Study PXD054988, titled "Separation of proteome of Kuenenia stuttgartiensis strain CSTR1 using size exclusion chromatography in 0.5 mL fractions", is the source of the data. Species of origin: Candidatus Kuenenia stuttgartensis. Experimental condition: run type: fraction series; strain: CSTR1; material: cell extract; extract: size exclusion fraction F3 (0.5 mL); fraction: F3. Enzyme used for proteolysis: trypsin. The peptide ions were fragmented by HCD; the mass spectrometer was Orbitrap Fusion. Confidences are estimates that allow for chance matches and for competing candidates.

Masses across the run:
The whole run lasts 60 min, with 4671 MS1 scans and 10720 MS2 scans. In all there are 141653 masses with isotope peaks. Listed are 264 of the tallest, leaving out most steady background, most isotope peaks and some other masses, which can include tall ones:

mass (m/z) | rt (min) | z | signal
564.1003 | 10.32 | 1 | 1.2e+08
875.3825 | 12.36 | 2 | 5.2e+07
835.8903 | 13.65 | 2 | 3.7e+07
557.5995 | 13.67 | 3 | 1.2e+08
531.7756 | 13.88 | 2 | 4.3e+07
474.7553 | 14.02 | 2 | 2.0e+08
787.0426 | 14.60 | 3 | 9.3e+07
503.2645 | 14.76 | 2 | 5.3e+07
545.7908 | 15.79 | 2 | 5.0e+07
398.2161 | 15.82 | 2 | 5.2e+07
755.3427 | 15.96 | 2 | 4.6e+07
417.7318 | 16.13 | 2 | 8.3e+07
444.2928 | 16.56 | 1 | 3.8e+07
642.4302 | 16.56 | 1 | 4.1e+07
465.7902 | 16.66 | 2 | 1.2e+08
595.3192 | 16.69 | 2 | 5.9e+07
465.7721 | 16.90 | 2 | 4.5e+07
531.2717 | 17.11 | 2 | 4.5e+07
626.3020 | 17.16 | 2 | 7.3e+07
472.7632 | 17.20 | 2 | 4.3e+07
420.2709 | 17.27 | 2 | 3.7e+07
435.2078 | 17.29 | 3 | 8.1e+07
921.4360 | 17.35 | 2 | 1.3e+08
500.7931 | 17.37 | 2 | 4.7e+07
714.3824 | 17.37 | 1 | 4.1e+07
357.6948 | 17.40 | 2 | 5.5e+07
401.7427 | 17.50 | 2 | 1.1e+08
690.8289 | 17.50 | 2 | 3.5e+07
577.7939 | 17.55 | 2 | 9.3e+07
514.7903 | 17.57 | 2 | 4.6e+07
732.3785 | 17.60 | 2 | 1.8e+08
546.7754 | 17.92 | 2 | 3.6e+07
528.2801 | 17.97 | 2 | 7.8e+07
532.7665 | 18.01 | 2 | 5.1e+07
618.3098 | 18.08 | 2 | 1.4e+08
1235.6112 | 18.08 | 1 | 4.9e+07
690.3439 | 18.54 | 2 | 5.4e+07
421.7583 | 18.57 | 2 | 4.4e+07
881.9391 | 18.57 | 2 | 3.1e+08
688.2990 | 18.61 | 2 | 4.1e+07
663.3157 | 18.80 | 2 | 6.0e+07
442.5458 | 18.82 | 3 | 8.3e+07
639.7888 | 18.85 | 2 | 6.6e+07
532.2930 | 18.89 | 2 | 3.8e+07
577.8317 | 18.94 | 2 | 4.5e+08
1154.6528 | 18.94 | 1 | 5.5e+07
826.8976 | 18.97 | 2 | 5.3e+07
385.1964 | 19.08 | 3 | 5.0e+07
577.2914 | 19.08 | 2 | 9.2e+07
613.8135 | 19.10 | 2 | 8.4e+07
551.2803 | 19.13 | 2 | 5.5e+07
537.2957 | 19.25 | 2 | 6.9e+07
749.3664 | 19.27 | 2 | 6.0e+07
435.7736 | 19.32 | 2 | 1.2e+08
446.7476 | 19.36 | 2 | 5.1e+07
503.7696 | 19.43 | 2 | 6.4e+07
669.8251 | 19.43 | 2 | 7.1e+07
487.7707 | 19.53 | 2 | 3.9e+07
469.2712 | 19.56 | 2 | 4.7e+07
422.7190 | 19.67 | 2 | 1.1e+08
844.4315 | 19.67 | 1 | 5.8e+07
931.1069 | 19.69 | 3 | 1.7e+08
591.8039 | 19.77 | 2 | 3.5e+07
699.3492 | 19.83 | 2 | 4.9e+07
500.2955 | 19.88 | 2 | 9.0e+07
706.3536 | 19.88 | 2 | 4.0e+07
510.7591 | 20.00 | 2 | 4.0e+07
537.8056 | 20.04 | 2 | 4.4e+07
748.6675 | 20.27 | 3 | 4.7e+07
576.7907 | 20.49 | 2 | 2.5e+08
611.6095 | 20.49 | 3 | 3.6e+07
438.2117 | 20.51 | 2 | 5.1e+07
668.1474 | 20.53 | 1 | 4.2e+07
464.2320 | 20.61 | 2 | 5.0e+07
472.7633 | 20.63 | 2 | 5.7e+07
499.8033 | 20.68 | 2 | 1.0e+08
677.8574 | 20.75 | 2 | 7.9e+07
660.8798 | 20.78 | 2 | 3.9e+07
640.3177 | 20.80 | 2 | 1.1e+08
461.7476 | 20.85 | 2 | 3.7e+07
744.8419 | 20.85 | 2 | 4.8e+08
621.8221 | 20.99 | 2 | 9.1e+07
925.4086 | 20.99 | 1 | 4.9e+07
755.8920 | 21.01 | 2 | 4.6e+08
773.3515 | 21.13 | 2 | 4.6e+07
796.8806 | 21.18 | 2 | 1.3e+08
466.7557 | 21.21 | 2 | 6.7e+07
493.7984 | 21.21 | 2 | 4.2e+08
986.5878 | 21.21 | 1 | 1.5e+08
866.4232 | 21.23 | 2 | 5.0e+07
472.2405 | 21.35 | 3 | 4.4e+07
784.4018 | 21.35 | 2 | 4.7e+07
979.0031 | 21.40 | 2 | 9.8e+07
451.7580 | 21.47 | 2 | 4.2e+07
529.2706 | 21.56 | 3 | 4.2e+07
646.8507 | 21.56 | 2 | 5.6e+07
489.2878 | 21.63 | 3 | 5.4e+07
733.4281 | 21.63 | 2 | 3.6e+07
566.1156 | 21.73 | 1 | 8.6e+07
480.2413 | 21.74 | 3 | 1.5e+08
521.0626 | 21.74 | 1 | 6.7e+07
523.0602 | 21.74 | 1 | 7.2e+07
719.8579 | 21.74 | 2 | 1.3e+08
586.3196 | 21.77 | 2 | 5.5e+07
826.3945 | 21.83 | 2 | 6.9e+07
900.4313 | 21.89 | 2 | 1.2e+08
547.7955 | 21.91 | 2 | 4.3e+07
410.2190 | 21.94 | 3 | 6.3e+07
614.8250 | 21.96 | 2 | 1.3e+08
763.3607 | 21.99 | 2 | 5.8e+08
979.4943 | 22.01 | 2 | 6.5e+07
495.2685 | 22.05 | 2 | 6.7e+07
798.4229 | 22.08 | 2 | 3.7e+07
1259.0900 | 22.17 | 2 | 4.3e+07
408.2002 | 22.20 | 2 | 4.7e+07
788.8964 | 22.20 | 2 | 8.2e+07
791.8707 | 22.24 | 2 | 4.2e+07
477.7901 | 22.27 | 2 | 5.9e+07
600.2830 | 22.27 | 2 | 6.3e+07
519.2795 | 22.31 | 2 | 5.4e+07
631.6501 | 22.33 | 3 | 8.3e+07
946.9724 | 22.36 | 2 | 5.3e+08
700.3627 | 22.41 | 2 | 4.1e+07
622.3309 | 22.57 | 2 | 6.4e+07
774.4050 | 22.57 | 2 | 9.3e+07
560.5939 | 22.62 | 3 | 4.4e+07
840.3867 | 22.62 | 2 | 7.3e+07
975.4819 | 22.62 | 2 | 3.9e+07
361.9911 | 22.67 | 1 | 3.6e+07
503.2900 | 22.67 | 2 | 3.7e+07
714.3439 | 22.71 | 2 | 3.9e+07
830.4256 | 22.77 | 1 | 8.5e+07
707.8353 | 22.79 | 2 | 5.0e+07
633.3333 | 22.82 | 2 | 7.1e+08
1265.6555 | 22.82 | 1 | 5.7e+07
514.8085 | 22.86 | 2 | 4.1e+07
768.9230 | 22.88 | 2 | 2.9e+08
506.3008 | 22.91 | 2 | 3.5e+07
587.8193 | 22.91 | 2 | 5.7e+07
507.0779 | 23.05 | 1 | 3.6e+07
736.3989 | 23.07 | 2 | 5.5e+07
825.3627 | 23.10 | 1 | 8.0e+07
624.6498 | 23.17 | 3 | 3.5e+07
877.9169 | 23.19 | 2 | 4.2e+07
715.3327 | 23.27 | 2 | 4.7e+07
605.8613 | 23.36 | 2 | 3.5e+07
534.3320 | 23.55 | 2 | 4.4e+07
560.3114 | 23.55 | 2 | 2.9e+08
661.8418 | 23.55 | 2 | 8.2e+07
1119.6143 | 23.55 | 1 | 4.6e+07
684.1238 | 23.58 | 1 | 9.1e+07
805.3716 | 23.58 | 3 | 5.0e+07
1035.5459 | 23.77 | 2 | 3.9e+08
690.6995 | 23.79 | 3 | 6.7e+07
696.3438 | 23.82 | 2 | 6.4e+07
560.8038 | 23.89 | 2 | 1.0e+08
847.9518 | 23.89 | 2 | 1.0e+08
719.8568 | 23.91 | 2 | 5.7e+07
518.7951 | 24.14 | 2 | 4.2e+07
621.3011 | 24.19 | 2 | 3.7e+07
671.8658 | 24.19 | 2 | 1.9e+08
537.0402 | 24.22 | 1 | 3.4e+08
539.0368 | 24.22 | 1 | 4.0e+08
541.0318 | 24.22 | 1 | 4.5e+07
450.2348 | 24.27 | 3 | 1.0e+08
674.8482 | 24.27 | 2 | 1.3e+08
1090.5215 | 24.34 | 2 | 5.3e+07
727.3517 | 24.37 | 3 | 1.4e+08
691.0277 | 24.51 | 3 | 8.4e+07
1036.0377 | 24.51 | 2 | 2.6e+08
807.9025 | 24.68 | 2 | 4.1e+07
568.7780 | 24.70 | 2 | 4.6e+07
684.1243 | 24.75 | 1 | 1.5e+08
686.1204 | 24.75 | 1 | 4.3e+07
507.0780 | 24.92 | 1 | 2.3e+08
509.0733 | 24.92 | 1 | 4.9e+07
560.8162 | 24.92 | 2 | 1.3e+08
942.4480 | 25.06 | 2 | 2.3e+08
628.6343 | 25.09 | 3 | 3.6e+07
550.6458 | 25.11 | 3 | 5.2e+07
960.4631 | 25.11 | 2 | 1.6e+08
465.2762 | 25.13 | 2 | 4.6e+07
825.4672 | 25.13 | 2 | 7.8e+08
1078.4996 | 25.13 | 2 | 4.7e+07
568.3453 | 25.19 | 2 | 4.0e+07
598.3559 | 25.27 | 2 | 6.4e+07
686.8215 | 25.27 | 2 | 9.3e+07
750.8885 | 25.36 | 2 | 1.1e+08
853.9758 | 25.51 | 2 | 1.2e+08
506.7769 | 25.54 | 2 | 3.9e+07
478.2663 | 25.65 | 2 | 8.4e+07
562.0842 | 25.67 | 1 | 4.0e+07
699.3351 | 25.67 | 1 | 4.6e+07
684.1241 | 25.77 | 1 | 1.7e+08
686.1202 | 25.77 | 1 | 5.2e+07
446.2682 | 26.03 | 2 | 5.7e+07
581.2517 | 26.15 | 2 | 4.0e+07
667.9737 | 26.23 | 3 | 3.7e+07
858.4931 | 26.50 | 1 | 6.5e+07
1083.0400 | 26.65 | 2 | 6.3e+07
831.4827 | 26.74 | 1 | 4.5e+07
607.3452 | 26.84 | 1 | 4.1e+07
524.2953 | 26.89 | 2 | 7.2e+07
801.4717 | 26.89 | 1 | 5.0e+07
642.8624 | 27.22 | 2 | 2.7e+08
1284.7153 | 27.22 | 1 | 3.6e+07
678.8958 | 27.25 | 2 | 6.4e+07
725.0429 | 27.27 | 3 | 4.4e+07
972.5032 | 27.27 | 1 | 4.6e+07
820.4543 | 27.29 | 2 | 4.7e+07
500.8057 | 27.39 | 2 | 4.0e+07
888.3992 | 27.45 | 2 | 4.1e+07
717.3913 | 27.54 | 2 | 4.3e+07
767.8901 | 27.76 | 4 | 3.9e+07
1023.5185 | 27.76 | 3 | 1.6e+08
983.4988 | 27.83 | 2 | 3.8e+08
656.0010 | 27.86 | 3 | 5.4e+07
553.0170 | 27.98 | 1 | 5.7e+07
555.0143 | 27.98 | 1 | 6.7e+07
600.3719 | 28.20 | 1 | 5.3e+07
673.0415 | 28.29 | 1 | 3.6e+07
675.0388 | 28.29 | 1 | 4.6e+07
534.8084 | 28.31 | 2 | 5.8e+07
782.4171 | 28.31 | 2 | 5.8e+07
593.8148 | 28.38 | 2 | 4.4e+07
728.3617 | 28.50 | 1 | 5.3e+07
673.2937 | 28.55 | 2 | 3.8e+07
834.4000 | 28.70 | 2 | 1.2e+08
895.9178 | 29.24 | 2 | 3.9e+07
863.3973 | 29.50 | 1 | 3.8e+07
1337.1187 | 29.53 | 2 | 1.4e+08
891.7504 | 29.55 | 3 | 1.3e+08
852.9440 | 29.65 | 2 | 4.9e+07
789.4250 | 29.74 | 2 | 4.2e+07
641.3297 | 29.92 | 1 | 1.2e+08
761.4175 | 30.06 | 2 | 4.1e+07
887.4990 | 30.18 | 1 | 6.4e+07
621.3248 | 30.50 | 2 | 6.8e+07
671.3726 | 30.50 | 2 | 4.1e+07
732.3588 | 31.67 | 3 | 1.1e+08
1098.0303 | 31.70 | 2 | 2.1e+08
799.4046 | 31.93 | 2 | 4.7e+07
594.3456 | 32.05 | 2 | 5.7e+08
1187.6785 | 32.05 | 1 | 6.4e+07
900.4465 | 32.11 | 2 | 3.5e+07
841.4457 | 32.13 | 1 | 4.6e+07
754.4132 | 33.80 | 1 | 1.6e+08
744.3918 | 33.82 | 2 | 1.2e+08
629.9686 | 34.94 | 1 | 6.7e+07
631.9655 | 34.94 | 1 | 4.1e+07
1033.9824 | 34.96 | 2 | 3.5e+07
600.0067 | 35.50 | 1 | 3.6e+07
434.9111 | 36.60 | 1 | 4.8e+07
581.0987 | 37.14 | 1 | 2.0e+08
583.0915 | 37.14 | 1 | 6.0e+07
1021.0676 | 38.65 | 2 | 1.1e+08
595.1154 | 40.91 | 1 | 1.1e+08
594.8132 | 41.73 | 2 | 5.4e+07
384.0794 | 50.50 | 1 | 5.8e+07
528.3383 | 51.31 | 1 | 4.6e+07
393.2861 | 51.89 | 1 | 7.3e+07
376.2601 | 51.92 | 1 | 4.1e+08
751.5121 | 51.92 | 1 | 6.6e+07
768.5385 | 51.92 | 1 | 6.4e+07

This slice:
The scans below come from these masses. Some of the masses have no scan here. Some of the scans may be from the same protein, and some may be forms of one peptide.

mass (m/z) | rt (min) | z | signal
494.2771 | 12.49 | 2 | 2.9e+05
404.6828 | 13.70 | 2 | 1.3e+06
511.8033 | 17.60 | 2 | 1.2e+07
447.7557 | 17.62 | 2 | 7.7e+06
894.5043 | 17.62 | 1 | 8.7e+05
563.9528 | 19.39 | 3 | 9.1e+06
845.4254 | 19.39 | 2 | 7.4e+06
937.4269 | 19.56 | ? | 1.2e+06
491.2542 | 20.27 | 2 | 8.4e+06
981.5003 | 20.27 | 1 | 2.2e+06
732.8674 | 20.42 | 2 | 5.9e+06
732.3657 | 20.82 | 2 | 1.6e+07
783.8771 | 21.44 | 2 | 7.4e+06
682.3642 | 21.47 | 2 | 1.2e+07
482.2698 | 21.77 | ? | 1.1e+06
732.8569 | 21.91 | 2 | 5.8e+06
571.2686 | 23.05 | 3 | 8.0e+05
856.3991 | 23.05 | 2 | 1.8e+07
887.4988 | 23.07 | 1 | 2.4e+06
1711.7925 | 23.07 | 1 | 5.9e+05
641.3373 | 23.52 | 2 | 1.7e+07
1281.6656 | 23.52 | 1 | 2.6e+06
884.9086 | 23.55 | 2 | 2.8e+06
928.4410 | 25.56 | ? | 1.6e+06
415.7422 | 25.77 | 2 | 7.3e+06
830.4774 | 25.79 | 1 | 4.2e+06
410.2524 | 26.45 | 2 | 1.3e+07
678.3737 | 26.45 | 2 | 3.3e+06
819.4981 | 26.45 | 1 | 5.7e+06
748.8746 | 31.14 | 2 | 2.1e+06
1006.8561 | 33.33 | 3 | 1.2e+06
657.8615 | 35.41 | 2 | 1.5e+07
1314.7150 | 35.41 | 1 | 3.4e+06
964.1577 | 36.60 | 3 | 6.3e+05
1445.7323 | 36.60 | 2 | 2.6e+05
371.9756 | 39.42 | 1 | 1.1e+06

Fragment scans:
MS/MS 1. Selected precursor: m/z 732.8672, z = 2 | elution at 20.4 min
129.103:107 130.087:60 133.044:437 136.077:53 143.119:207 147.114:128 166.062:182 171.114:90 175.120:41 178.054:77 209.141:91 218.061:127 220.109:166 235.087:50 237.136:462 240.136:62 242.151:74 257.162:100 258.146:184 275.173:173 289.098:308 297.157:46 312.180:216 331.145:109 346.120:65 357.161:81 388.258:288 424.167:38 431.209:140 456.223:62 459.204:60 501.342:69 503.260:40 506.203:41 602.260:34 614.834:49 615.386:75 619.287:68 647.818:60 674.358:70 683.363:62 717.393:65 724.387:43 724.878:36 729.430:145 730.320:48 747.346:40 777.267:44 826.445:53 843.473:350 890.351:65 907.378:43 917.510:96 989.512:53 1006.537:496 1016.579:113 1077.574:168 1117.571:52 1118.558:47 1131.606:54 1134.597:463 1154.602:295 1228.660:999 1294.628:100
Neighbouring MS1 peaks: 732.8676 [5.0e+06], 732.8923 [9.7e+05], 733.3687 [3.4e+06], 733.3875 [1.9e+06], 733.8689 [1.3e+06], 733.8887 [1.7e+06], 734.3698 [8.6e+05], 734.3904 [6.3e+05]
Peak identities: 147.114 y1, 275.173 y2, 388.258 y3, 501.342 y4, 615.386 y5, 729.430 y6, 843.473 y7, 1006.537 y8, 1077.574 y9, 1134.597 y10, 1294.628 y11, 647.818 y11^2+, 171.114 b2, 331.145 b3, 459.204 b5, 129.103 y1-H2O, 130.087 y1-NH3, 257.162 y2-H2O, 258.146 y2-NH3, 826.445 y7-NH3, 989.512 y8-NH3, 1117.571 y10-NH3, 143.119 a2, 431.209 a5, 289.098 internal C[Carbamidomethyl]GA, 456.223 internal NNNI, 506.203 internal YNNN, 133.044 imm(C(cam)), 136.077 imm(Y)
Potential peptides:
#1 GLC[Carbamidomethyl]GAYNNNIIQK (0.99)

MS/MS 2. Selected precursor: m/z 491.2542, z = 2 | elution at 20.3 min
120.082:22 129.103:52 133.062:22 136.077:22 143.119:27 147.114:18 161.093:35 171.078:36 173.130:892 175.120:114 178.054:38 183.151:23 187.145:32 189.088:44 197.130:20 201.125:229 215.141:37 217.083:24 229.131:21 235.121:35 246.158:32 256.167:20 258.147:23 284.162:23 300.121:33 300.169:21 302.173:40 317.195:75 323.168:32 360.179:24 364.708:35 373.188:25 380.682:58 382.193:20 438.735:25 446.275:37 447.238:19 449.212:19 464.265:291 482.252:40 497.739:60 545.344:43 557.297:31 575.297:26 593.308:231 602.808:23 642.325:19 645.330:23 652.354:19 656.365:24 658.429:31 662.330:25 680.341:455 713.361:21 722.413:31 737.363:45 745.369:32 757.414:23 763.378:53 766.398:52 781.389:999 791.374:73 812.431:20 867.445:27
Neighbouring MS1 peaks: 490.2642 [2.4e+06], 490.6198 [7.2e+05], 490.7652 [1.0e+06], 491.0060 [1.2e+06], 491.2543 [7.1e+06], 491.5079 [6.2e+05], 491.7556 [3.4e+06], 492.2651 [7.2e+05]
Peak identities: 175.120 y1, 246.158 y2, 317.195 y3, 464.265 y4, 593.308 y5, 680.341 y6, 781.389 y7, 201.125 b2, 302.173 b3, 229.131 y2-NH3, 300.169 y3-NH3, 447.238 y4-NH3, 575.297 y5-H2O, 662.330 y6-H2O, 763.378 y7-H2O, 382.193 y7-H2O^2+, 438.735 y8-H2O^2+, 284.162 b3-H2O, 173.130 a2, 482.252 p-H2O^2+, 161.093 internal TS-CO, 171.078 internal TS-H2O, 187.145 internal LT-CO, 189.088 internal TS, 197.130 internal LT-H2O, 215.141 internal LT, 217.083 internal SE, 120.082 imm(F)
Potential peptides:
#1 SLTSEFAAR (0.99)

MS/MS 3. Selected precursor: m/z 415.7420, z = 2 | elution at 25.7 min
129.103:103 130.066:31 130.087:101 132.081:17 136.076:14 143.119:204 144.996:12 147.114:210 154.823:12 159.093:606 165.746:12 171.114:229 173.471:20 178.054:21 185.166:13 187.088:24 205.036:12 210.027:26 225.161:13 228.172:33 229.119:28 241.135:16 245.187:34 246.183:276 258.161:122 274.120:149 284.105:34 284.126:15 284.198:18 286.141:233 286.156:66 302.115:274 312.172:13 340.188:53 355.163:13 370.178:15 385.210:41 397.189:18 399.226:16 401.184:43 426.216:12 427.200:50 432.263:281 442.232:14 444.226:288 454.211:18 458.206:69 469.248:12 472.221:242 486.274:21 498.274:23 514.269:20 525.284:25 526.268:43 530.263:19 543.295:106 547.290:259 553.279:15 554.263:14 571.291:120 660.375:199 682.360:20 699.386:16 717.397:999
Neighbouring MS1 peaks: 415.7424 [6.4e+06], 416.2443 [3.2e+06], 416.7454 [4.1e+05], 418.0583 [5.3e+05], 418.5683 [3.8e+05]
Peak identities: 147.114 y1, 246.183 y2, 432.263 y3, 547.290 y4, 660.375 y5, 717.397 y6, 171.114 b2, 284.198 b3, 399.226 b4, 129.103 y1-H2O, 130.087 y1-NH3, 228.172 y2-H2O, 530.263 y4-NH3, 699.386 y6-H2O, 143.119 a2, 229.119 internal LD, 258.161 internal WV-CO, 274.120 internal DW-CO, 286.141 internal GLD, 286.156 internal WV, 302.115 internal DW, 401.184 internal DWV, 472.221 internal GLDW, 514.269 internal LDWV, 159.093 imm(W)
Potential peptides:
#1 LGLDWVK (0.99)

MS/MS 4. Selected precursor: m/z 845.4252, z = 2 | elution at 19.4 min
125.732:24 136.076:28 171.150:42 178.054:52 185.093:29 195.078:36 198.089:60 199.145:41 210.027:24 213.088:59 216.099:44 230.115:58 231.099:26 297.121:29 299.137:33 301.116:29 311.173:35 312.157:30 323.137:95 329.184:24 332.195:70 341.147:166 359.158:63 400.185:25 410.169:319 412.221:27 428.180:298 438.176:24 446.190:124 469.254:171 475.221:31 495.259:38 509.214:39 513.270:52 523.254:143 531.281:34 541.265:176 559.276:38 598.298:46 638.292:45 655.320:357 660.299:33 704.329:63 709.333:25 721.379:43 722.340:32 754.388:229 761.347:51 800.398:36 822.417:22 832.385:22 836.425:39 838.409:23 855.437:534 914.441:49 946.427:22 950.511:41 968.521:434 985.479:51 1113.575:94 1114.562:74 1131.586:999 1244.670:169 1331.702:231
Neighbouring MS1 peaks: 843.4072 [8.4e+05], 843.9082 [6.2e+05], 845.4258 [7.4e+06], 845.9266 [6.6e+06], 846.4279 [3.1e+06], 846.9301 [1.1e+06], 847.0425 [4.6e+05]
Peak identities: 332.195 y3, 469.254 y4, 598.298 y5, 655.320 y6, 754.388 y7, 855.437 y8, 968.521 y9, 1131.586 y10, 1244.670 y11, 1331.702 y12, 231.099 b2, 359.158 b3, 446.190 b4, 559.276 b5, 722.340 b6, 638.292 y6-NH3, 838.409 y8-NH3, 950.511 y9-H2O, 1113.575 y10-H2O, 1114.562 y10-NH3, 721.379 y13-H2O^2+, 213.088 b2-H2O, 341.147 b3-H2O, 428.180 b4-H2O, 541.265 b5-H2O, 704.329 b6-H2O, 531.281 a5, 836.425 p-H2O^2+, 198.089 internal QS-H2O, 216.099 internal QS, 230.115 internal TQ, 311.173 internal QSI-H2O, 329.184 internal QSI, 438.176 internal GEHN, 136.076 imm(Y)
Potential peptides:
#1 ETQSIYLTVGEHNAK (0.99)

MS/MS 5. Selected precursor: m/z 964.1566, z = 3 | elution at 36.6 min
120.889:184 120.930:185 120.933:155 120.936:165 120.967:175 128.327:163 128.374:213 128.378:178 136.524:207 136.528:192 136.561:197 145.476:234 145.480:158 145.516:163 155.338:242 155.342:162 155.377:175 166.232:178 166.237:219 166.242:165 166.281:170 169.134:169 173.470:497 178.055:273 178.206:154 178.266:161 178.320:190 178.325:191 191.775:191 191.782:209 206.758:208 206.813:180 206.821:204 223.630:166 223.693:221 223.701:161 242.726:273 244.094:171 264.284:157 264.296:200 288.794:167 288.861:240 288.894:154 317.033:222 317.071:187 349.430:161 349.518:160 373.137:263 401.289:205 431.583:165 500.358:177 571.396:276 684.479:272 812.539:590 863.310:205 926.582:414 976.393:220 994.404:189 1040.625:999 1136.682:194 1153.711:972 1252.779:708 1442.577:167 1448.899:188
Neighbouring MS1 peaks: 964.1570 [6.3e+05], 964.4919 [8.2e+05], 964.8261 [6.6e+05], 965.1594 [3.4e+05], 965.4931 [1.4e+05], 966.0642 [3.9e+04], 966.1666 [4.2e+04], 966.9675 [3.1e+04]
Peak identities: 401.289 y3, 500.358 y4, 571.396 y5, 684.479 y6, 812.539 y8, 926.582 y9, 1040.625 y10, 1153.711 y11, 1252.779 y12, 1448.899 y14, 244.094 b3, 373.137 b4, 994.404 b9, 1442.577 b13, 1136.682 y11-NH3, 863.310 b8-H2O, 976.393 b9-H2O
Potential peptides:
#1 DGAEYEDTIGYNNPVVLNNGALAVLLR (0.99)

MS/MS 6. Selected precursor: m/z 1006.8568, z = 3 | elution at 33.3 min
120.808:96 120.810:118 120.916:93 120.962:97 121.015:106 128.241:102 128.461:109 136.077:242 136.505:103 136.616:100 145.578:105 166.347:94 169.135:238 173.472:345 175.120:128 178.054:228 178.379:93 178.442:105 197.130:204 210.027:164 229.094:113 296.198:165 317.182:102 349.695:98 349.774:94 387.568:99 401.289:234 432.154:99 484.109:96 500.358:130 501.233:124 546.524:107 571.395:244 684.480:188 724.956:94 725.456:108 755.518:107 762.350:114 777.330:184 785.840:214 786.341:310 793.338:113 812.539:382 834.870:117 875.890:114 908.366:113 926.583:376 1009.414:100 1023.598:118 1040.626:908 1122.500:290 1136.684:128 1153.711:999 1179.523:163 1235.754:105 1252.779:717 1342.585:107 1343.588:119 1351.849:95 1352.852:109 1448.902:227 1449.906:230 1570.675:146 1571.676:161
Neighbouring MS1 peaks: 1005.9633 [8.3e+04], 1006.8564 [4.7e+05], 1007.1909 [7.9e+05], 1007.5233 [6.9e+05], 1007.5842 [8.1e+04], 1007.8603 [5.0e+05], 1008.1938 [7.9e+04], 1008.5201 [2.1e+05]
Relative to scan 5, this peptide measures about 128.10 Da heavier. Shared peaks include that scan's y5, y6, y8, y9, y10, y11, y12 and y14. Moved by the same mass: that scan's b4 to 501.233 (b5 here), b9 to 1122.500 (b10 here), b13 to 1570.675 (b14 here).
Peak identities: 175.120 y1, 401.289 y3, 500.358 y4, 571.395 y5, 684.480 y6, 755.518 y7, 812.539 y8, 926.583 y9, 1040.626 y10, 1153.711 y11, 1252.779 y12, 1351.849 y13, 1448.902 y14, 724.956 y14^2+, 501.233 b5, 793.338 b7, 908.366 b8, 1009.414 b9, 1122.500 b10, 1179.523 b11, 1342.585 b12, 1570.675 b14, 785.840 b14^2+, 1023.598 y10-NH3, 1136.684 y11-NH3, 1235.754 y12-NH3, 777.330 b14-NH3^2+, 169.135 internal PV-CO, 197.130 internal PV, 229.094 internal NN, 296.198 internal PVV, 136.077 imm(Y), 725.456 y14^2+ 13C, 786.341 b14^2+ 13C, 1343.588 b12 13C, 1352.852 y13 13C, 1449.906 y14 13C, 1571.676 b14 13C
Potential peptides:
#1 KDGAEYEDTIGYNNPVVLNNGALAVLLR (0.99)

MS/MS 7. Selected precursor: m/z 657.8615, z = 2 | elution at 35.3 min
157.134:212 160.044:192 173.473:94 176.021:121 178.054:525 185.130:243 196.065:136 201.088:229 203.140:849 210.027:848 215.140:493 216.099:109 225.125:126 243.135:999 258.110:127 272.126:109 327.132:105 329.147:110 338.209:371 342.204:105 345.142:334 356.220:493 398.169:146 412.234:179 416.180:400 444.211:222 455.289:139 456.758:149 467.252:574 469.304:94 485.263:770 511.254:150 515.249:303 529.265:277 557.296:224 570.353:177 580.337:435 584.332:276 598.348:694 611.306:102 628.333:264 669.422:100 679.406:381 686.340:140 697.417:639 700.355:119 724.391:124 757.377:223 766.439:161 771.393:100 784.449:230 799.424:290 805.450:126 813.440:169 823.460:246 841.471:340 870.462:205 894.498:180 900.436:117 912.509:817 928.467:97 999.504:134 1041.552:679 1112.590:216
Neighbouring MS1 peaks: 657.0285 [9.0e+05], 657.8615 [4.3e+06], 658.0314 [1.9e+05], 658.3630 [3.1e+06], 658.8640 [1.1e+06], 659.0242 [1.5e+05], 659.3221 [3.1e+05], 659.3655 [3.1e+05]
Peak identities: 203.140 y2, 243.135 b2, 356.220 b3, 485.263 b4, 598.348 b5, 697.417 b6, 784.449 b7, 841.471 b8, 912.509 b9, 1041.552 b10, 1112.590 b11, 185.130 y2-H2O, 225.125 b2-H2O, 338.209 b3-H2O, 467.252 b4-H2O, 580.337 b5-H2O, 679.406 b6-H2O, 766.439 b7-H2O, 823.460 b8-H2O, 894.498 b9-H2O, 215.140 a2, 570.353 a5, 669.422 a6, 201.088 internal AE, 216.099 internal SGA, 258.110 internal GAE, 272.126 internal AEA, 329.147 internal GAEA, 342.204 internal EIV, 345.142 internal SGAE, 455.289 internal LEIV, 469.304 internal LLEI
Potential peptides:
#1 ELLEIVSGAEALA (0.99)

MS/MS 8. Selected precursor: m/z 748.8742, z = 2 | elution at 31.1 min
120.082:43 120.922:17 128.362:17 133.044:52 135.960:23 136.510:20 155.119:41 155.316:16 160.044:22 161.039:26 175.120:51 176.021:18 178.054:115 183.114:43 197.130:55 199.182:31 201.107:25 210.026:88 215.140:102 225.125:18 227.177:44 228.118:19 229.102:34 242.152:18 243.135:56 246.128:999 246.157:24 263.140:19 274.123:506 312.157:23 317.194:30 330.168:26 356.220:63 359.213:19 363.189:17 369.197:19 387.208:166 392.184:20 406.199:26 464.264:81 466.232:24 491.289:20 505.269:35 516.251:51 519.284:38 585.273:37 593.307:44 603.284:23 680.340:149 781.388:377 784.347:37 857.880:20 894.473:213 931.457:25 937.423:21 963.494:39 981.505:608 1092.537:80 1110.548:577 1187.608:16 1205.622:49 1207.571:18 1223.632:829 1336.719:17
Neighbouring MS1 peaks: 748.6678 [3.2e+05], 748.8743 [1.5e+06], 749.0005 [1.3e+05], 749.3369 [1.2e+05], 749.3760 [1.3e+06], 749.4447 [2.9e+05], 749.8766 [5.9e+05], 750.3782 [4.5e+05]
Against scan 2, this peptide measures about 515.24 Da heavier. The peaks in common include scan 2's y1, y2, y3, y4, y5, y6 and y7.
Peak identities: 175.120 y1, 246.157 y2, 317.194 y3, 464.264 y4, 593.307 y5, 680.340 y6, 781.388 y7, 894.473 y8, 981.505 y9, 1110.548 y10, 1223.632 y11, 1336.719 y12, 274.123 b2, 387.208 b3, 516.251 b4, 603.284 b5, 963.494 y9-H2O, 1092.537 y10-H2O, 1205.622 y11-H2O, 369.197 b3-H2O, 585.273 b5-H2O, 133.044 a1, 246.128 a2, 359.213 a3, 197.130 internal LT-H2O, 199.182 internal IL-CO, 215.140 internal LT, 225.125 internal LE-H2O, 227.177 internal IL, 243.135 internal LE, 312.157 internal LES-H2O, 330.168 internal LES, 356.220 internal ILE, 120.082 imm(F)
Potential peptides:
#1 C[Carbamidomethyl]ILESLTSEFAAR (0.99)

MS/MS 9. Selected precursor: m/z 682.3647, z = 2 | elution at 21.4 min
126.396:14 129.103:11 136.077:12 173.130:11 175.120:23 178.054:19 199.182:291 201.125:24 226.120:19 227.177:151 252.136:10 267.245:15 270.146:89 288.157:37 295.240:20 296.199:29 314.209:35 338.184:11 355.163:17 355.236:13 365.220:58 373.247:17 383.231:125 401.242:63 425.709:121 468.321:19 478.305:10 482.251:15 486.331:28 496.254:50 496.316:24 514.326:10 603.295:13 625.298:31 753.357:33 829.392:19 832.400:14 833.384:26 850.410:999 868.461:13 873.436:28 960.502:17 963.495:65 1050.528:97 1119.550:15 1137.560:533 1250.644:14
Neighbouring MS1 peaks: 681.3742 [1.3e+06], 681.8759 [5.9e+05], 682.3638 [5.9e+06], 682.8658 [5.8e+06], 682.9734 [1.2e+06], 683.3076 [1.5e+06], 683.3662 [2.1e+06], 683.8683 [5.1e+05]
Peak identities: 175.120 y1, 338.184 y2, 496.254 y4, 625.298 y5, 753.357 y6, 850.410 y7, 425.709 y7^2+, 963.495 y8, 482.251 y8^2+, 1050.528 y9, 1137.560 y10, 1250.644 y11, 227.177 b2, 314.209 b3, 401.242 b4, 514.326 b5, 832.400 y7-H2O, 833.384 y7-NH3, 1119.550 y10-H2O, 296.199 b3-H2O, 383.231 b4-H2O, 496.316 b5-H2O, 199.182 a2, 373.247 a4, 486.331 a5, 173.130 internal IS-CO, 201.125 internal IS, 226.120 internal PQ, 270.146 internal ISS-H2O, 288.157 internal ISS, 355.163 internal PQE, 136.077 imm(Y)
Potential peptides:
#1 LISSLPQESAYR (0.99)

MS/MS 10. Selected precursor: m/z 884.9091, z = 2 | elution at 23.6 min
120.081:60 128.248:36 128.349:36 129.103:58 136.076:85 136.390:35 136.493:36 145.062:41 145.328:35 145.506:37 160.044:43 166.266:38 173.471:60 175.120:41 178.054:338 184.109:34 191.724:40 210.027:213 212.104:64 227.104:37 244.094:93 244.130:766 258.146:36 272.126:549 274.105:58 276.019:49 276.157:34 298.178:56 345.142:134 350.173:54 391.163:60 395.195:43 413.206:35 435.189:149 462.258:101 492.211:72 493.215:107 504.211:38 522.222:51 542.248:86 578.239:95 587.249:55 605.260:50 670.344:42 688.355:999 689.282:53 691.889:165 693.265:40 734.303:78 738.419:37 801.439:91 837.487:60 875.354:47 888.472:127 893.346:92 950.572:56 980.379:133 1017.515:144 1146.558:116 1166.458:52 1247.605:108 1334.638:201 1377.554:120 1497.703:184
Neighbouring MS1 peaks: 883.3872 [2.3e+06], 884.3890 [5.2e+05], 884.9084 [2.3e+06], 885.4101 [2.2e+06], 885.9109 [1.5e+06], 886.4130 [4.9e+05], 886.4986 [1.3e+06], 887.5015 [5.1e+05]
Peak identities: 276.157 y2, 462.258 y4, 688.355 y6, 801.439 y7, 888.472 y8, 1017.515 y9, 1146.558 y10, 1247.605 y11, 1334.638 y12, 1497.703 y13, 272.126 b2, 435.189 b3, 522.222 b4, 129.103 y1-H2O, 258.146 y2-H2O, 670.344 y6-H2O, 504.211 b4-H2O, 605.260 b5-H2O, 734.303 b6-H2O, 145.062 a1, 244.130 a2, 227.104 internal PE, 298.178 internal SIP, 350.173 internal VYS, 413.206 internal PESV, 542.248 internal PESVE, 136.076 imm(Y)
Potential peptides:
#1 [Carbamidomethyl]-DVYSTEESIPESVEK (0.70)
#2 something unlisted (0.30)

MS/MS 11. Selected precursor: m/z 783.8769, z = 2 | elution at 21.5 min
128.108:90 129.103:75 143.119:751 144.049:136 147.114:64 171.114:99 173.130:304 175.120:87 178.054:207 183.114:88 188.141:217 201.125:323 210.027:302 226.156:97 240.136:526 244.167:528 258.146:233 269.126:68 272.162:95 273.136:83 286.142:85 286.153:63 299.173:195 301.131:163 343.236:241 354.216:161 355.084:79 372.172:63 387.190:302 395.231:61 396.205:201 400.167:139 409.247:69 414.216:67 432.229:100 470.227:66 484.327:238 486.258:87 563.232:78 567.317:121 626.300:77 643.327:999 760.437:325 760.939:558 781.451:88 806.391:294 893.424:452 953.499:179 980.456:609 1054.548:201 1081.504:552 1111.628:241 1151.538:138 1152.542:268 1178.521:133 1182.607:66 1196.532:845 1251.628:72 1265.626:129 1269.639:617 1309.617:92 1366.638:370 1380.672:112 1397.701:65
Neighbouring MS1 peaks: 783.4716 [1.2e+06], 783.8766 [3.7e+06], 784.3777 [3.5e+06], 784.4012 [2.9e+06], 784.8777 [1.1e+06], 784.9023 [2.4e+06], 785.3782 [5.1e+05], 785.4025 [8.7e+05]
Peak identities: 147.114 y1, 244.167 y2, 432.229 y4, 643.327 y6, 806.391 y7, 893.424 y8, 980.456 y9, 1081.504 y10, 1196.532 y11, 1309.617 y12, 1366.638 y13, 201.125 b2, 258.146 b3, 486.258 b5, 129.103 y1-H2O, 226.156 y2-H2O, 626.300 y6-NH3, 1178.521 y11-H2O, 183.114 b2-H2O, 240.136 b3-H2O, 173.130 a2, 143.119 internal GL-CO, 171.114 internal GL, 269.126 internal PNG, 272.162 internal TGL, 286.142 internal GLD, 387.190 internal TGLD, 400.167 internal PNGM
Potential peptides:
#1 VTGLDTSSYPNGMPK (0.99)

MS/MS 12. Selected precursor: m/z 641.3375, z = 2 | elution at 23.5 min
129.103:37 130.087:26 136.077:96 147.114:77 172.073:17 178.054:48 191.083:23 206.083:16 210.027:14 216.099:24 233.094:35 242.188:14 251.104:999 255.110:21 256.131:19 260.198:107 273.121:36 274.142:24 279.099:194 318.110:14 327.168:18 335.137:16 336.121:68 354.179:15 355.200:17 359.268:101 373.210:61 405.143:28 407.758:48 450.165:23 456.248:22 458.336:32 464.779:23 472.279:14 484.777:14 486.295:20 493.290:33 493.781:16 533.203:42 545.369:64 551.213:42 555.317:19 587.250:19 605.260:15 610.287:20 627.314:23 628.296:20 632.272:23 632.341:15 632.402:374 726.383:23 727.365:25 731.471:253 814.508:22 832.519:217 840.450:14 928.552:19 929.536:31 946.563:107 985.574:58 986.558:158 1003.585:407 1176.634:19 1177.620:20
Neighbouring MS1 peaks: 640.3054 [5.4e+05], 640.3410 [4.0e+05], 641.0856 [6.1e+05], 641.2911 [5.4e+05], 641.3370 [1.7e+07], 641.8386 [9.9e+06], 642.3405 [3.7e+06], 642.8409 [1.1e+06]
Peak identities: 147.114 y1, 260.198 y2, 359.268 y3, 458.336 y4, 545.369 y5, 632.402 y6, 731.471 y7, 832.519 y8, 946.563 y9, 1003.585 y10, 279.099 b2, 336.121 b3, 450.165 b4, 551.213 b5, 129.103 y1-H2O, 130.087 y1-NH3, 242.188 y2-H2O, 814.508 y8-H2O, 407.758 y8-H2O^2+, 928.552 y9-H2O, 929.536 y9-NH3, 464.779 y9-H2O^2+, 985.574 y10-H2O, 986.558 y10-NH3, 493.290 y10-H2O^2+, 493.781 y10-NH3^2+, 318.110 b3-H2O, 533.203 b5-H2O, 632.272 b6-H2O, 251.104 a2, 632.341 p-H2O^2+, 172.073 internal GN, 216.099 internal NT, 255.110 internal GNT-H2O, 256.131 internal VSS-H2O, 273.121 internal GNT, 274.142 internal VSS, 335.137 internal YGN, 373.210 internal VSSV, 136.077 imm(Y)
Potential peptides:
#1 DYGNTVSSVVLK (0.99)

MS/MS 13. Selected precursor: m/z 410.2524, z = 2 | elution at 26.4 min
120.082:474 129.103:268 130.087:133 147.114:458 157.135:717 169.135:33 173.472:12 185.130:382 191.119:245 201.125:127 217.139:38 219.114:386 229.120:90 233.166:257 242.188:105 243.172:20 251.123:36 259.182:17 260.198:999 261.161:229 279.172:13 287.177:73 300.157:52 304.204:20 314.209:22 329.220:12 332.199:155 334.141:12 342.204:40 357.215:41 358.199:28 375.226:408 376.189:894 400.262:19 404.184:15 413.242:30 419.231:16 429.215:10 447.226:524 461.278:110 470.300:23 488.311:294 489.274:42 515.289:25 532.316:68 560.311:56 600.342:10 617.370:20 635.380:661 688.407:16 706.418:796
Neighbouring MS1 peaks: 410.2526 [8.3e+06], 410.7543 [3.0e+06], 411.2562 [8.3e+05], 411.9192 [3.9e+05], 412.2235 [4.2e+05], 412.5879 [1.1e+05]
Peak identities: 147.114 y1, 260.198 y2, 375.226 y3, 488.311 y4, 635.380 y5, 706.418 y6, 185.130 b2, 332.199 b3, 560.311 b5, 129.103 y1-H2O, 130.087 y1-NH3, 242.188 y2-H2O, 243.172 y2-NH3, 357.215 y3-H2O, 358.199 y3-NH3, 470.300 y4-H2O, 617.370 y5-H2O, 688.407 y6-H2O, 157.135 a2, 304.204 a3, 532.316 a5, 191.119 internal AF-CO, 201.125 internal LD-CO, 219.114 internal AF, 229.120 internal LD, 233.166 internal FL-CO, 261.161 internal FL, 342.204 internal LDI, 376.189 internal FLD, 447.226 internal AFLD, 489.274 internal FLDI, 120.082 imm(F)
Potential peptides:
#1 IAFLDIK (0.99)

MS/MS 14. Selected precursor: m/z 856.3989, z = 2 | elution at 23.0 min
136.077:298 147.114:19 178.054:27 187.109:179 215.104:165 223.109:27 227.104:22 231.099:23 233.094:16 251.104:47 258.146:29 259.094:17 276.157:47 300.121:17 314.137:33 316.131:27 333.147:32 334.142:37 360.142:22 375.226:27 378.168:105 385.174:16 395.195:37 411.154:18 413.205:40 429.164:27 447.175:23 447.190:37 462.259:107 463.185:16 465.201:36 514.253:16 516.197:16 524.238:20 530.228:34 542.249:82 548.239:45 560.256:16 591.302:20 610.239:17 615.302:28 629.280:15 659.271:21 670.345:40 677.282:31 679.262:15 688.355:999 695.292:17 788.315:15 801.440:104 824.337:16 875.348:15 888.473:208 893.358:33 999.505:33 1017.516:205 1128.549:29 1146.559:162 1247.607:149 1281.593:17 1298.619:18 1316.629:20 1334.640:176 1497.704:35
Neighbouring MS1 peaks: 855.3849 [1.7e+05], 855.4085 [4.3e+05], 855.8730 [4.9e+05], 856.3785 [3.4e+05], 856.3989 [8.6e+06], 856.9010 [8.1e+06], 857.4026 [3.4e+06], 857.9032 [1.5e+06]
Peak identities: 147.114 y1, 276.157 y2, 375.226 y3, 462.259 y4, 591.302 y5, 688.355 y6, 801.440 y7, 888.473 y8, 1017.516 y9, 1146.559 y10, 1247.607 y11, 1334.640 y12, 1497.704 y13, 215.104 b2, 378.168 b3, 465.201 b4, 695.292 b6, 824.337 b7, 258.146 y2-H2O, 670.345 y6-H2O, 999.505 y9-H2O, 1128.549 y10-H2O, 615.302 y11-H2O^2+, 1316.629 y12-H2O, 447.190 b4-H2O, 548.239 b5-H2O, 677.282 b6-H2O, 893.358 b8-H2O, 187.109 a2, 223.109 internal YS-CO, 227.104 internal PE, 231.099 internal TE, 233.094 internal YS-H2O, 251.104 internal YS, 259.094 internal EE, 314.137 internal PES, 360.142 internal TEE, 413.205 internal PESV, 447.175 internal STEE, 542.249 internal PESVE, 136.077 imm(Y)
Potential peptides:
#1 DVYSTEESIPESVEK (0.99)

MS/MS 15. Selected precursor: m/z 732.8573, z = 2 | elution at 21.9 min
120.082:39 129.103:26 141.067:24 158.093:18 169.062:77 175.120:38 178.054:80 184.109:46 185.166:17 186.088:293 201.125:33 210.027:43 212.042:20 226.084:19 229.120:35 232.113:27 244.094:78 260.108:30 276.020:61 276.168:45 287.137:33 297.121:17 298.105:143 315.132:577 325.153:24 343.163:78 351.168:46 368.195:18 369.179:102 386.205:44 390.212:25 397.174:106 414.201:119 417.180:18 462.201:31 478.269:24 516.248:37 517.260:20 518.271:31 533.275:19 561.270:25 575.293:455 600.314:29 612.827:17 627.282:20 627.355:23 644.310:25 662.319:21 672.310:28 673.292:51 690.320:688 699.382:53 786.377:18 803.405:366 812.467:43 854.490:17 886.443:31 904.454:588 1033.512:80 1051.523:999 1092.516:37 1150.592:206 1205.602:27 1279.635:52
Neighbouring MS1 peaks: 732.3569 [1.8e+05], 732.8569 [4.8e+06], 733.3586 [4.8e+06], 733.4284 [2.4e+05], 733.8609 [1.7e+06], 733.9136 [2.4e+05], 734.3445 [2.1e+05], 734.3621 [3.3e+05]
Peak identities: 175.120 y1, 276.168 y2, 390.212 y3, 518.271 y4, 575.293 y5, 690.320 y6, 803.405 y7, 904.454 y8, 1051.523 y9, 1150.592 y10, 1279.635 y11, 186.088 b2, 315.132 b3, 414.201 b4, 561.270 b5, 662.319 b6, 672.310 y6-H2O, 673.292 y6-NH3, 786.377 y7-NH3, 886.443 y8-H2O, 1033.512 y9-H2O, 517.260 y9-H2O^2+, 169.062 b2-NH3, 297.121 b3-H2O, 298.105 b3-NH3, 397.174 b4-NH3, 644.310 b6-H2O, 158.093 a2, 287.137 a3, 386.205 a4, 533.275 a5, 201.125 internal EV-CO, 226.084 internal NE-H2O, 229.120 internal EV, 244.094 internal NE, 325.153 internal NEV-H2O, 343.163 internal NEV, 120.082 imm(F)
Potential peptides:
#1 ANEVFTLN[Deamidated]GQNTR (0.99)

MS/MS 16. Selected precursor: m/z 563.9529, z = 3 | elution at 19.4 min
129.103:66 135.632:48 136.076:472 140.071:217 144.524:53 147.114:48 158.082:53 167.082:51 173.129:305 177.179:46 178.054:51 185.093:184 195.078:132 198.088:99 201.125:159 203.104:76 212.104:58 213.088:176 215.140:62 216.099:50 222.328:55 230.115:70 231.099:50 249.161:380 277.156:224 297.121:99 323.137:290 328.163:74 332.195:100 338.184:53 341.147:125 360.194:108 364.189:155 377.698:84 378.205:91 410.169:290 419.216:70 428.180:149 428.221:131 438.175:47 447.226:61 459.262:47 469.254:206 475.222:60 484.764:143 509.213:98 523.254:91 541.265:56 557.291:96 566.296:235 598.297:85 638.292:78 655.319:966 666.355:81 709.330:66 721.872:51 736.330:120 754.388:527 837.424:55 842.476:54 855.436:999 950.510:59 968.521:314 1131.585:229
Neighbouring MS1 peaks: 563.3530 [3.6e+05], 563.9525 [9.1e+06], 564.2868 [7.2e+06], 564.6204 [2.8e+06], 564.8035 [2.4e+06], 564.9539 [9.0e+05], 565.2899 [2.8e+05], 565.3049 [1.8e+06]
Same neutral mass as scan 4, at another charge and at about the same time. Shared peaks include that scan's y3, y4, y5, y6, y7, y8, y9 and y10.
Peak identities: 147.114 y1, 332.195 y3, 469.254 y4, 598.297 y5, 655.319 y6, 328.163 y6^2+, 754.388 y7, 377.698 y7^2+, 855.436 y8, 428.221 y8^2+, 968.521 y9, 484.764 y9^2+, 1131.585 y10, 566.296 y10^2+, 666.355 y12^2+, 231.099 b2, 129.103 y1-H2O, 201.125 y2-NH3, 638.292 y6-NH3, 837.424 y8-H2O, 419.216 y8-H2O^2+, 950.510 y9-H2O, 557.291 y10-H2O^2+, 721.872 y13-NH3^2+, 213.088 b2-H2O, 341.147 b3-H2O, 428.180 b4-H2O, 541.265 b5-H2O, 203.104 a2, 198.088 internal QS-H2O, 212.104 internal TQ-H2O, 215.140 internal LT, 216.099 internal QS, 230.115 internal TQ, 249.161 internal IY-CO, 277.156 internal IY, 360.194 internal YLT-H2O, 364.189 internal SIY, 378.205 internal YLT, 438.175 internal GEHN, 136.076 imm(Y)
Potential peptides:
#1 ETQSIYLTVGEHNAK (0.99)

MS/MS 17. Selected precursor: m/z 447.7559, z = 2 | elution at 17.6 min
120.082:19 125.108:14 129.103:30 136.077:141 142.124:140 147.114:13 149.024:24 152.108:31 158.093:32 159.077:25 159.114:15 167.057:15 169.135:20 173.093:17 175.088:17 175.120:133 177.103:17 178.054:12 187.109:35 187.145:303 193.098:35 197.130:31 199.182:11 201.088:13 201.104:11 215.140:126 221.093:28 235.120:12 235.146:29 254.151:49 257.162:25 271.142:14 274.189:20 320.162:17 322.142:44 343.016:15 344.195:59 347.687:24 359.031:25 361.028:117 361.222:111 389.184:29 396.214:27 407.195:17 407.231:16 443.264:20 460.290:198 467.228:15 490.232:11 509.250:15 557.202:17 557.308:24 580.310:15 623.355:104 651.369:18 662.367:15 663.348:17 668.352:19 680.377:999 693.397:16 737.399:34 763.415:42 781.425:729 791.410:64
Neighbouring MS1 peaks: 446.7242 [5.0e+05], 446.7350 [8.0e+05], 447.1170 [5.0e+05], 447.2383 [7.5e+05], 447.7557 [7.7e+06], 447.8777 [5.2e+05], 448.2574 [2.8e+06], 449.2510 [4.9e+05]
Peak identities: 175.120 y1, 274.189 y2, 361.222 y3, 460.290 y4, 623.355 y5, 680.377 y6, 781.425 y7, 215.140 b2, 158.093 y1-NH3, 257.162 y2-NH3, 344.195 y3-NH3, 443.264 y4-NH3, 662.367 y6-H2O, 663.348 y6-NH3, 763.415 y7-H2O, 197.130 b2-H2O, 254.151 b3-H2O, 187.145 a2, 159.077 internal TG, 159.114 internal VS-CO, 187.109 internal VS, 193.098 internal GY-CO, 221.093 internal GY, 320.162 internal GYV, 322.142 internal TGY, 407.195 internal GYVS, 136.077 imm(Y)
Potential peptides:
#1 ITGYVSVR (0.99)

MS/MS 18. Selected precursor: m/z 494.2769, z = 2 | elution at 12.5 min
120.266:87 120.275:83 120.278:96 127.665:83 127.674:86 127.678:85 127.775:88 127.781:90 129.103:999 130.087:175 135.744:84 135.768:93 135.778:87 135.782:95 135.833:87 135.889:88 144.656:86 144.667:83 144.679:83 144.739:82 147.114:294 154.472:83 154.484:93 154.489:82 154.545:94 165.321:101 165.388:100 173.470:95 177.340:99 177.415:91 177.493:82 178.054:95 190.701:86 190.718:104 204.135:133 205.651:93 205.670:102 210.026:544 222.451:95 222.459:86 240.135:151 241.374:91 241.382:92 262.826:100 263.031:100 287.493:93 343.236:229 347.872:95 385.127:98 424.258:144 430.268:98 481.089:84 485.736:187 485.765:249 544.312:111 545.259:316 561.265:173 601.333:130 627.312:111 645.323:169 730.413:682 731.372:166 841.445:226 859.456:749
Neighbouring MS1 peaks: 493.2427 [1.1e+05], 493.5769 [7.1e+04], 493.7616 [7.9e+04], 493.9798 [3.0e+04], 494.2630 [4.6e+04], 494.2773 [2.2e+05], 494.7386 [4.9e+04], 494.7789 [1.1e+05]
Peak identities: 147.114 y1, 343.236 y3, 430.268 y4, 544.312 y5, 730.413 y7, 859.456 y8, 645.323 b6, 841.445 b8, 129.103 y1-H2O, 130.087 y1-NH3, 240.135 b2-H2O, 627.312 b6-H2O, 485.765 p-NH3^2+
Potential peptides:
#1 KESVNSPVK (0.99)

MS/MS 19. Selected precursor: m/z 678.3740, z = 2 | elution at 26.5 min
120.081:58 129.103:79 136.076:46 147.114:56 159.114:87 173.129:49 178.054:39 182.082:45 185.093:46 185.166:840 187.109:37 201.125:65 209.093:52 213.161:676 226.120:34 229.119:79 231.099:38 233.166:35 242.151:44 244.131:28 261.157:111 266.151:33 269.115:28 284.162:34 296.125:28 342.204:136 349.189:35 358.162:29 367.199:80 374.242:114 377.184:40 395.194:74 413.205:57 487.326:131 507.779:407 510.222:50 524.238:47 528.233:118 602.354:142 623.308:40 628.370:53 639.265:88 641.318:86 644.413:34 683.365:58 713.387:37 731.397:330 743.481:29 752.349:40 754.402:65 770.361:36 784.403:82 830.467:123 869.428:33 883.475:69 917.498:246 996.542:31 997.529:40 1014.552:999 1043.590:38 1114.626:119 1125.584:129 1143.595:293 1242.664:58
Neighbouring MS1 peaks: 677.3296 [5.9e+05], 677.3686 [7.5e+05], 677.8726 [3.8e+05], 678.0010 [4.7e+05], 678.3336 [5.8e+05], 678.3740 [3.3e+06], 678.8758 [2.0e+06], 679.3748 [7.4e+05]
Peak identities: 147.114 y1, 261.157 y2, 374.242 y3, 487.326 y4, 602.354 y5, 731.397 y6, 830.467 y7, 917.498 y8, 1014.552 y9, 507.779 y9^2+, 1143.595 y10, 1242.664 y11, 213.161 b2, 342.204 b3, 754.402 b7, 869.428 b8, 129.103 y1-H2O, 244.131 y2-NH3, 713.387 y6-H2O, 996.542 y9-H2O, 997.529 y9-NH3, 1125.584 y10-H2O, 185.166 a2, 159.114 internal SV-CO, 185.093 internal PS, 187.109 internal SV, 201.125 internal VE-CO, 229.119 internal VE, 266.151 internal PSV-H2O, 284.162 internal PSV, 358.162 internal EDI, 413.205 internal VEPS, 528.233 internal PSVED, 641.318 internal PSVEDI
Potential peptides:
#1 IVEPSVEDILNK (0.99)

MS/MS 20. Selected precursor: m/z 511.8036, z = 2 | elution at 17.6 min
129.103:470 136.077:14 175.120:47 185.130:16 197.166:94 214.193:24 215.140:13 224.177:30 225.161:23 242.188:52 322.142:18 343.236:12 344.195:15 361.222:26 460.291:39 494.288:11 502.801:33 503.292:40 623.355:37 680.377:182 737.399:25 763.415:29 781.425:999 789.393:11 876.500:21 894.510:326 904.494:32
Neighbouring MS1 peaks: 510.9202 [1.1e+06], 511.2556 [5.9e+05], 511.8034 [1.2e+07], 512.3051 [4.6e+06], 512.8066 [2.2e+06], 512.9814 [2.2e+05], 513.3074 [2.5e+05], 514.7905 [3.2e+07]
Against scan 17, the neutral mass is about 128.10 Da heavier. Shared peaks include that scan's y1, y3, y4, y5, y6 and y7. Shifted by that mass: that scan's b2 to 343.236 (b3 here).
Peak identities: 175.120 y1, 361.222 y3, 460.291 y4, 623.355 y5, 680.377 y6, 781.425 y7, 894.510 y8, 242.188 b2, 343.236 b3, 344.195 y3-NH3, 763.415 y7-H2O, 876.500 y8-H2O, 224.177 b2-H2O, 225.161 b2-NH3, 214.193 a2, 502.801 p-H2O^2+, 503.292 p-NH3^2+, 215.140 internal IT, 322.142 internal TGY, 136.077 imm(Y)
Potential peptides:
#1 KITGYVSVR (0.99)

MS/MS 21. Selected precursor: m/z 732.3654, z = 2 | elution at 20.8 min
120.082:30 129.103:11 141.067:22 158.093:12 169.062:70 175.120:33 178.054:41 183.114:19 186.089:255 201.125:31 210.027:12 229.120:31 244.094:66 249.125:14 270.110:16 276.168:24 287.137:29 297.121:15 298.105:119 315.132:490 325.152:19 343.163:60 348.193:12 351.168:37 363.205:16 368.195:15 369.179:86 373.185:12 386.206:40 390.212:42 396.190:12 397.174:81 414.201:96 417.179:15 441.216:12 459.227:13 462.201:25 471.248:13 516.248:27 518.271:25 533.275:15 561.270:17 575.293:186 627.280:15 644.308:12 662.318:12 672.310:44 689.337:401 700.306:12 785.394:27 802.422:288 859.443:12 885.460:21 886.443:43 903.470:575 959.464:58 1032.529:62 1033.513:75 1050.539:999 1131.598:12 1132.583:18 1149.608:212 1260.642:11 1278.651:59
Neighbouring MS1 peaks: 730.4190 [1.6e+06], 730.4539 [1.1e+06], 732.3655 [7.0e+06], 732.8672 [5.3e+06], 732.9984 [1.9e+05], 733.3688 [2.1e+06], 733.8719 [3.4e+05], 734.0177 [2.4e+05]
Relative to scan 15, this peptide measures about 0.98 Da lighter. Recurring here: that scan's b4, b5, b6, y1, y2, y3, y4 and y5. Shifted by that mass: scan 15's y6 to 689.337, y7 to 802.422, y8 to 903.470, y9 to 1050.539, y10 to 1149.608.
Peak identities: 175.120 y1, 276.168 y2, 390.212 y3, 518.271 y4, 575.293 y5, 689.337 y6, 802.422 y7, 903.470 y8, 1050.539 y9, 1149.608 y10, 1278.651 y11, 186.089 b2, 315.132 b3, 414.201 b4, 561.270 b5, 662.318 b6, 373.185 y3-NH3, 672.310 y6-NH3, 785.394 y7-NH3, 885.460 y8-H2O, 886.443 y8-NH3, 1032.529 y9-H2O, 1033.513 y9-NH3, 1131.598 y10-H2O, 1132.583 y10-NH3, 1260.642 y11-H2O, 169.062 b2-NH3, 297.121 b3-H2O, 298.105 b3-NH3, 396.190 b4-H2O, 397.174 b4-NH3, 644.308 b6-H2O, 158.093 a2, 287.137 a3, 386.206 a4, 533.275 a5, 201.125 internal EV-CO, 229.120 internal EV, 244.094 internal NE, 249.125 internal FT, 325.152 internal NEV-H2O, 343.163 internal NEV, 348.193 internal VFT, 120.082 imm(F)
Potential peptides:
#1 ANEVFTLNGQNTR (0.99)

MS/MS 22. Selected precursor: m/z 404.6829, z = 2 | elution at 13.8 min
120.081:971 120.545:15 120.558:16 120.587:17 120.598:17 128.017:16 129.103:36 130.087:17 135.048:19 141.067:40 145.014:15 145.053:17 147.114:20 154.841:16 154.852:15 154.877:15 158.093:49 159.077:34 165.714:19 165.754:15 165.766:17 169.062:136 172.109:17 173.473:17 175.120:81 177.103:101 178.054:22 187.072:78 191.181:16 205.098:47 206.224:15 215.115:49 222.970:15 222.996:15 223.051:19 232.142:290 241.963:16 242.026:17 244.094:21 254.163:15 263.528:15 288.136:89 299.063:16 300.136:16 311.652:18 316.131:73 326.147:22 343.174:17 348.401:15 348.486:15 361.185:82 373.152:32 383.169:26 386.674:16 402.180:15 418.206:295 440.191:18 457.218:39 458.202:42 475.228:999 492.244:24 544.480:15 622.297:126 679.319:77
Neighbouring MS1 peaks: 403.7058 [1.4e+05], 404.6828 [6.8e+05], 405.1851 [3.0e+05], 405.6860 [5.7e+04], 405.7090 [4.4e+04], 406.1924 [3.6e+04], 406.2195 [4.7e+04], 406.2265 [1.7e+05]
Peak identities: 175.120 y1, 232.142 y2, 361.185 y3, 418.206 y4, 475.228 y5, 622.297 y6, 311.652 y6^2+, 679.319 y7, 187.072 b2, 158.093 y1-NH3, 215.115 y2-NH3, 343.174 y3-H2O, 457.218 y5-H2O, 458.202 y5-NH3, 169.062 b2-H2O, 316.131 b3-H2O, 373.152 b4-H2O, 159.077 a2, 177.103 internal GF-CO, 205.098 internal GF, 244.094 internal GGE, 120.081 imm(F)
Potential peptides:
#1 EGFGGEGR (0.99)

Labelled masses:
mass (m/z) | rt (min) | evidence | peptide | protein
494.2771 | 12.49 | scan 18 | KESVNSPVK | atpG
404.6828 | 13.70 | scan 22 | EGFGGEGR | atpG
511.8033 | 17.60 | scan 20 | KITGYVSVR | Cytochrome c biogenesis protein (Q1Q1G8)
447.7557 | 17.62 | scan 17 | ITGYVSVR | Cytochrome c biogenesis protein (Q1Q1G8)
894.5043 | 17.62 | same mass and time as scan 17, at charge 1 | ITGYVSVR | Cytochrome c biogenesis protein (Q1Q1G8)
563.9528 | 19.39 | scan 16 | ETQSIYLTVGEHNAK | Cytochrome c biogenesis protein (Q1Q1G8)
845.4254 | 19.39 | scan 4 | ETQSIYLTVGEHNAK | Cytochrome c biogenesis protein (Q1Q1G8)
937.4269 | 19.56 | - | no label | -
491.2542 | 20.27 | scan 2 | SLTSEFAAR | atpG
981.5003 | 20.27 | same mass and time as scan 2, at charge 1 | SLTSEFAAR | atpG
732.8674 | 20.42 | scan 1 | GLC[Carbamidomethyl]GAYNNNIIQK | atpG
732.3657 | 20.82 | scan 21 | ANEVFTLNGQNTR | Cytochrome c biogenesis protein (Q1Q1G8)
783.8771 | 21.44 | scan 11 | VTGLDTSSYPNGMPK | Cytochrome c biogenesis protein (Q1Q1G8)
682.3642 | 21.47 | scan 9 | LISSLPQESAYR | atpG
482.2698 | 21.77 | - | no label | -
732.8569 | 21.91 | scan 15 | ANEVFTLN[Deamidated]GQNTR | Cytochrome c biogenesis protein (Q1Q1G8)
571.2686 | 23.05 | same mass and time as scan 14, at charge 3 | DVYSTEESIPESVEK | atpG
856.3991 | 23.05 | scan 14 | DVYSTEESIPESVEK | atpG
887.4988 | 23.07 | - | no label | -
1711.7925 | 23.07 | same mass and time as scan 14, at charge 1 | DVYSTEESIPESVEK | atpG
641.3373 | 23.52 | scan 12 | DYGNTVSSVVLK | Cytochrome c biogenesis protein (Q1Q1G8)
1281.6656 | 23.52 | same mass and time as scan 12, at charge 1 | DYGNTVSSVVLK | Cytochrome c biogenesis protein (Q1Q1G8)
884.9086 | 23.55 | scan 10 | [Carbamidomethyl]-DVYSTEESIPESVEK (uncertain) | atpG, if the peptide is right
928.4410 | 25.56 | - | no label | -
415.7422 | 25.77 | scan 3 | LGLDWVK | atpG
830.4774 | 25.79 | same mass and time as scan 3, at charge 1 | LGLDWVK | atpG
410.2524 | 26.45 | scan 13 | IAFLDIK | Cytochrome c biogenesis protein (Q1Q1G8)
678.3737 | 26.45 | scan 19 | IVEPSVEDILNK | atpG
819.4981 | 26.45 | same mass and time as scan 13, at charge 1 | IAFLDIK | Cytochrome c biogenesis protein (Q1Q1G8)
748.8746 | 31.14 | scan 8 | C[Carbamidomethyl]ILESLTSEFAAR | atpG
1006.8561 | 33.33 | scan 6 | KDGAEYEDTIGYNNPVVLNNGALAVLLR | Cytochrome c biogenesis protein (Q1Q1G8)
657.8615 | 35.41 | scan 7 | ELLEIVSGAEALA | atpG
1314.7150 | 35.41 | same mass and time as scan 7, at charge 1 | ELLEIVSGAEALA | atpG
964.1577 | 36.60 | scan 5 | DGAEYEDTIGYNNPVVLNNGALAVLLR | Cytochrome c biogenesis protein (Q1Q1G8)
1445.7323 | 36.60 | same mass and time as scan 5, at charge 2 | DGAEYEDTIGYNNPVVLNNGALAVLLR | Cytochrome c biogenesis protein (Q1Q1G8)
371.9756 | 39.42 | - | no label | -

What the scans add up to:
- Scans 1, 2, 3, 7, 8, 9, 14, 18, 19 and 22: 10 peptides of ATP synthase gamma chain (atpG, A0A6G7GQ44, Kuenenia stuttgartiensis). These scans cover residues 56-67, 72-80, 89-101, 131-152, 196-203, 209-220, 233-245 and 278-290 of its 290 residues. Scan 10 may belong here too.
- Scans 4, 5, 6, 11, 12, 13, 15, 16, 17, 20 and 21: 9 peptides of Cytochrome c biogenesis protein (KsCSTR_15050, Q1Q1G8, Kuenenia stuttgartiensis). These scans cover residues 142-205, 215-227, 252-266 and 273-279 of its 322 residues.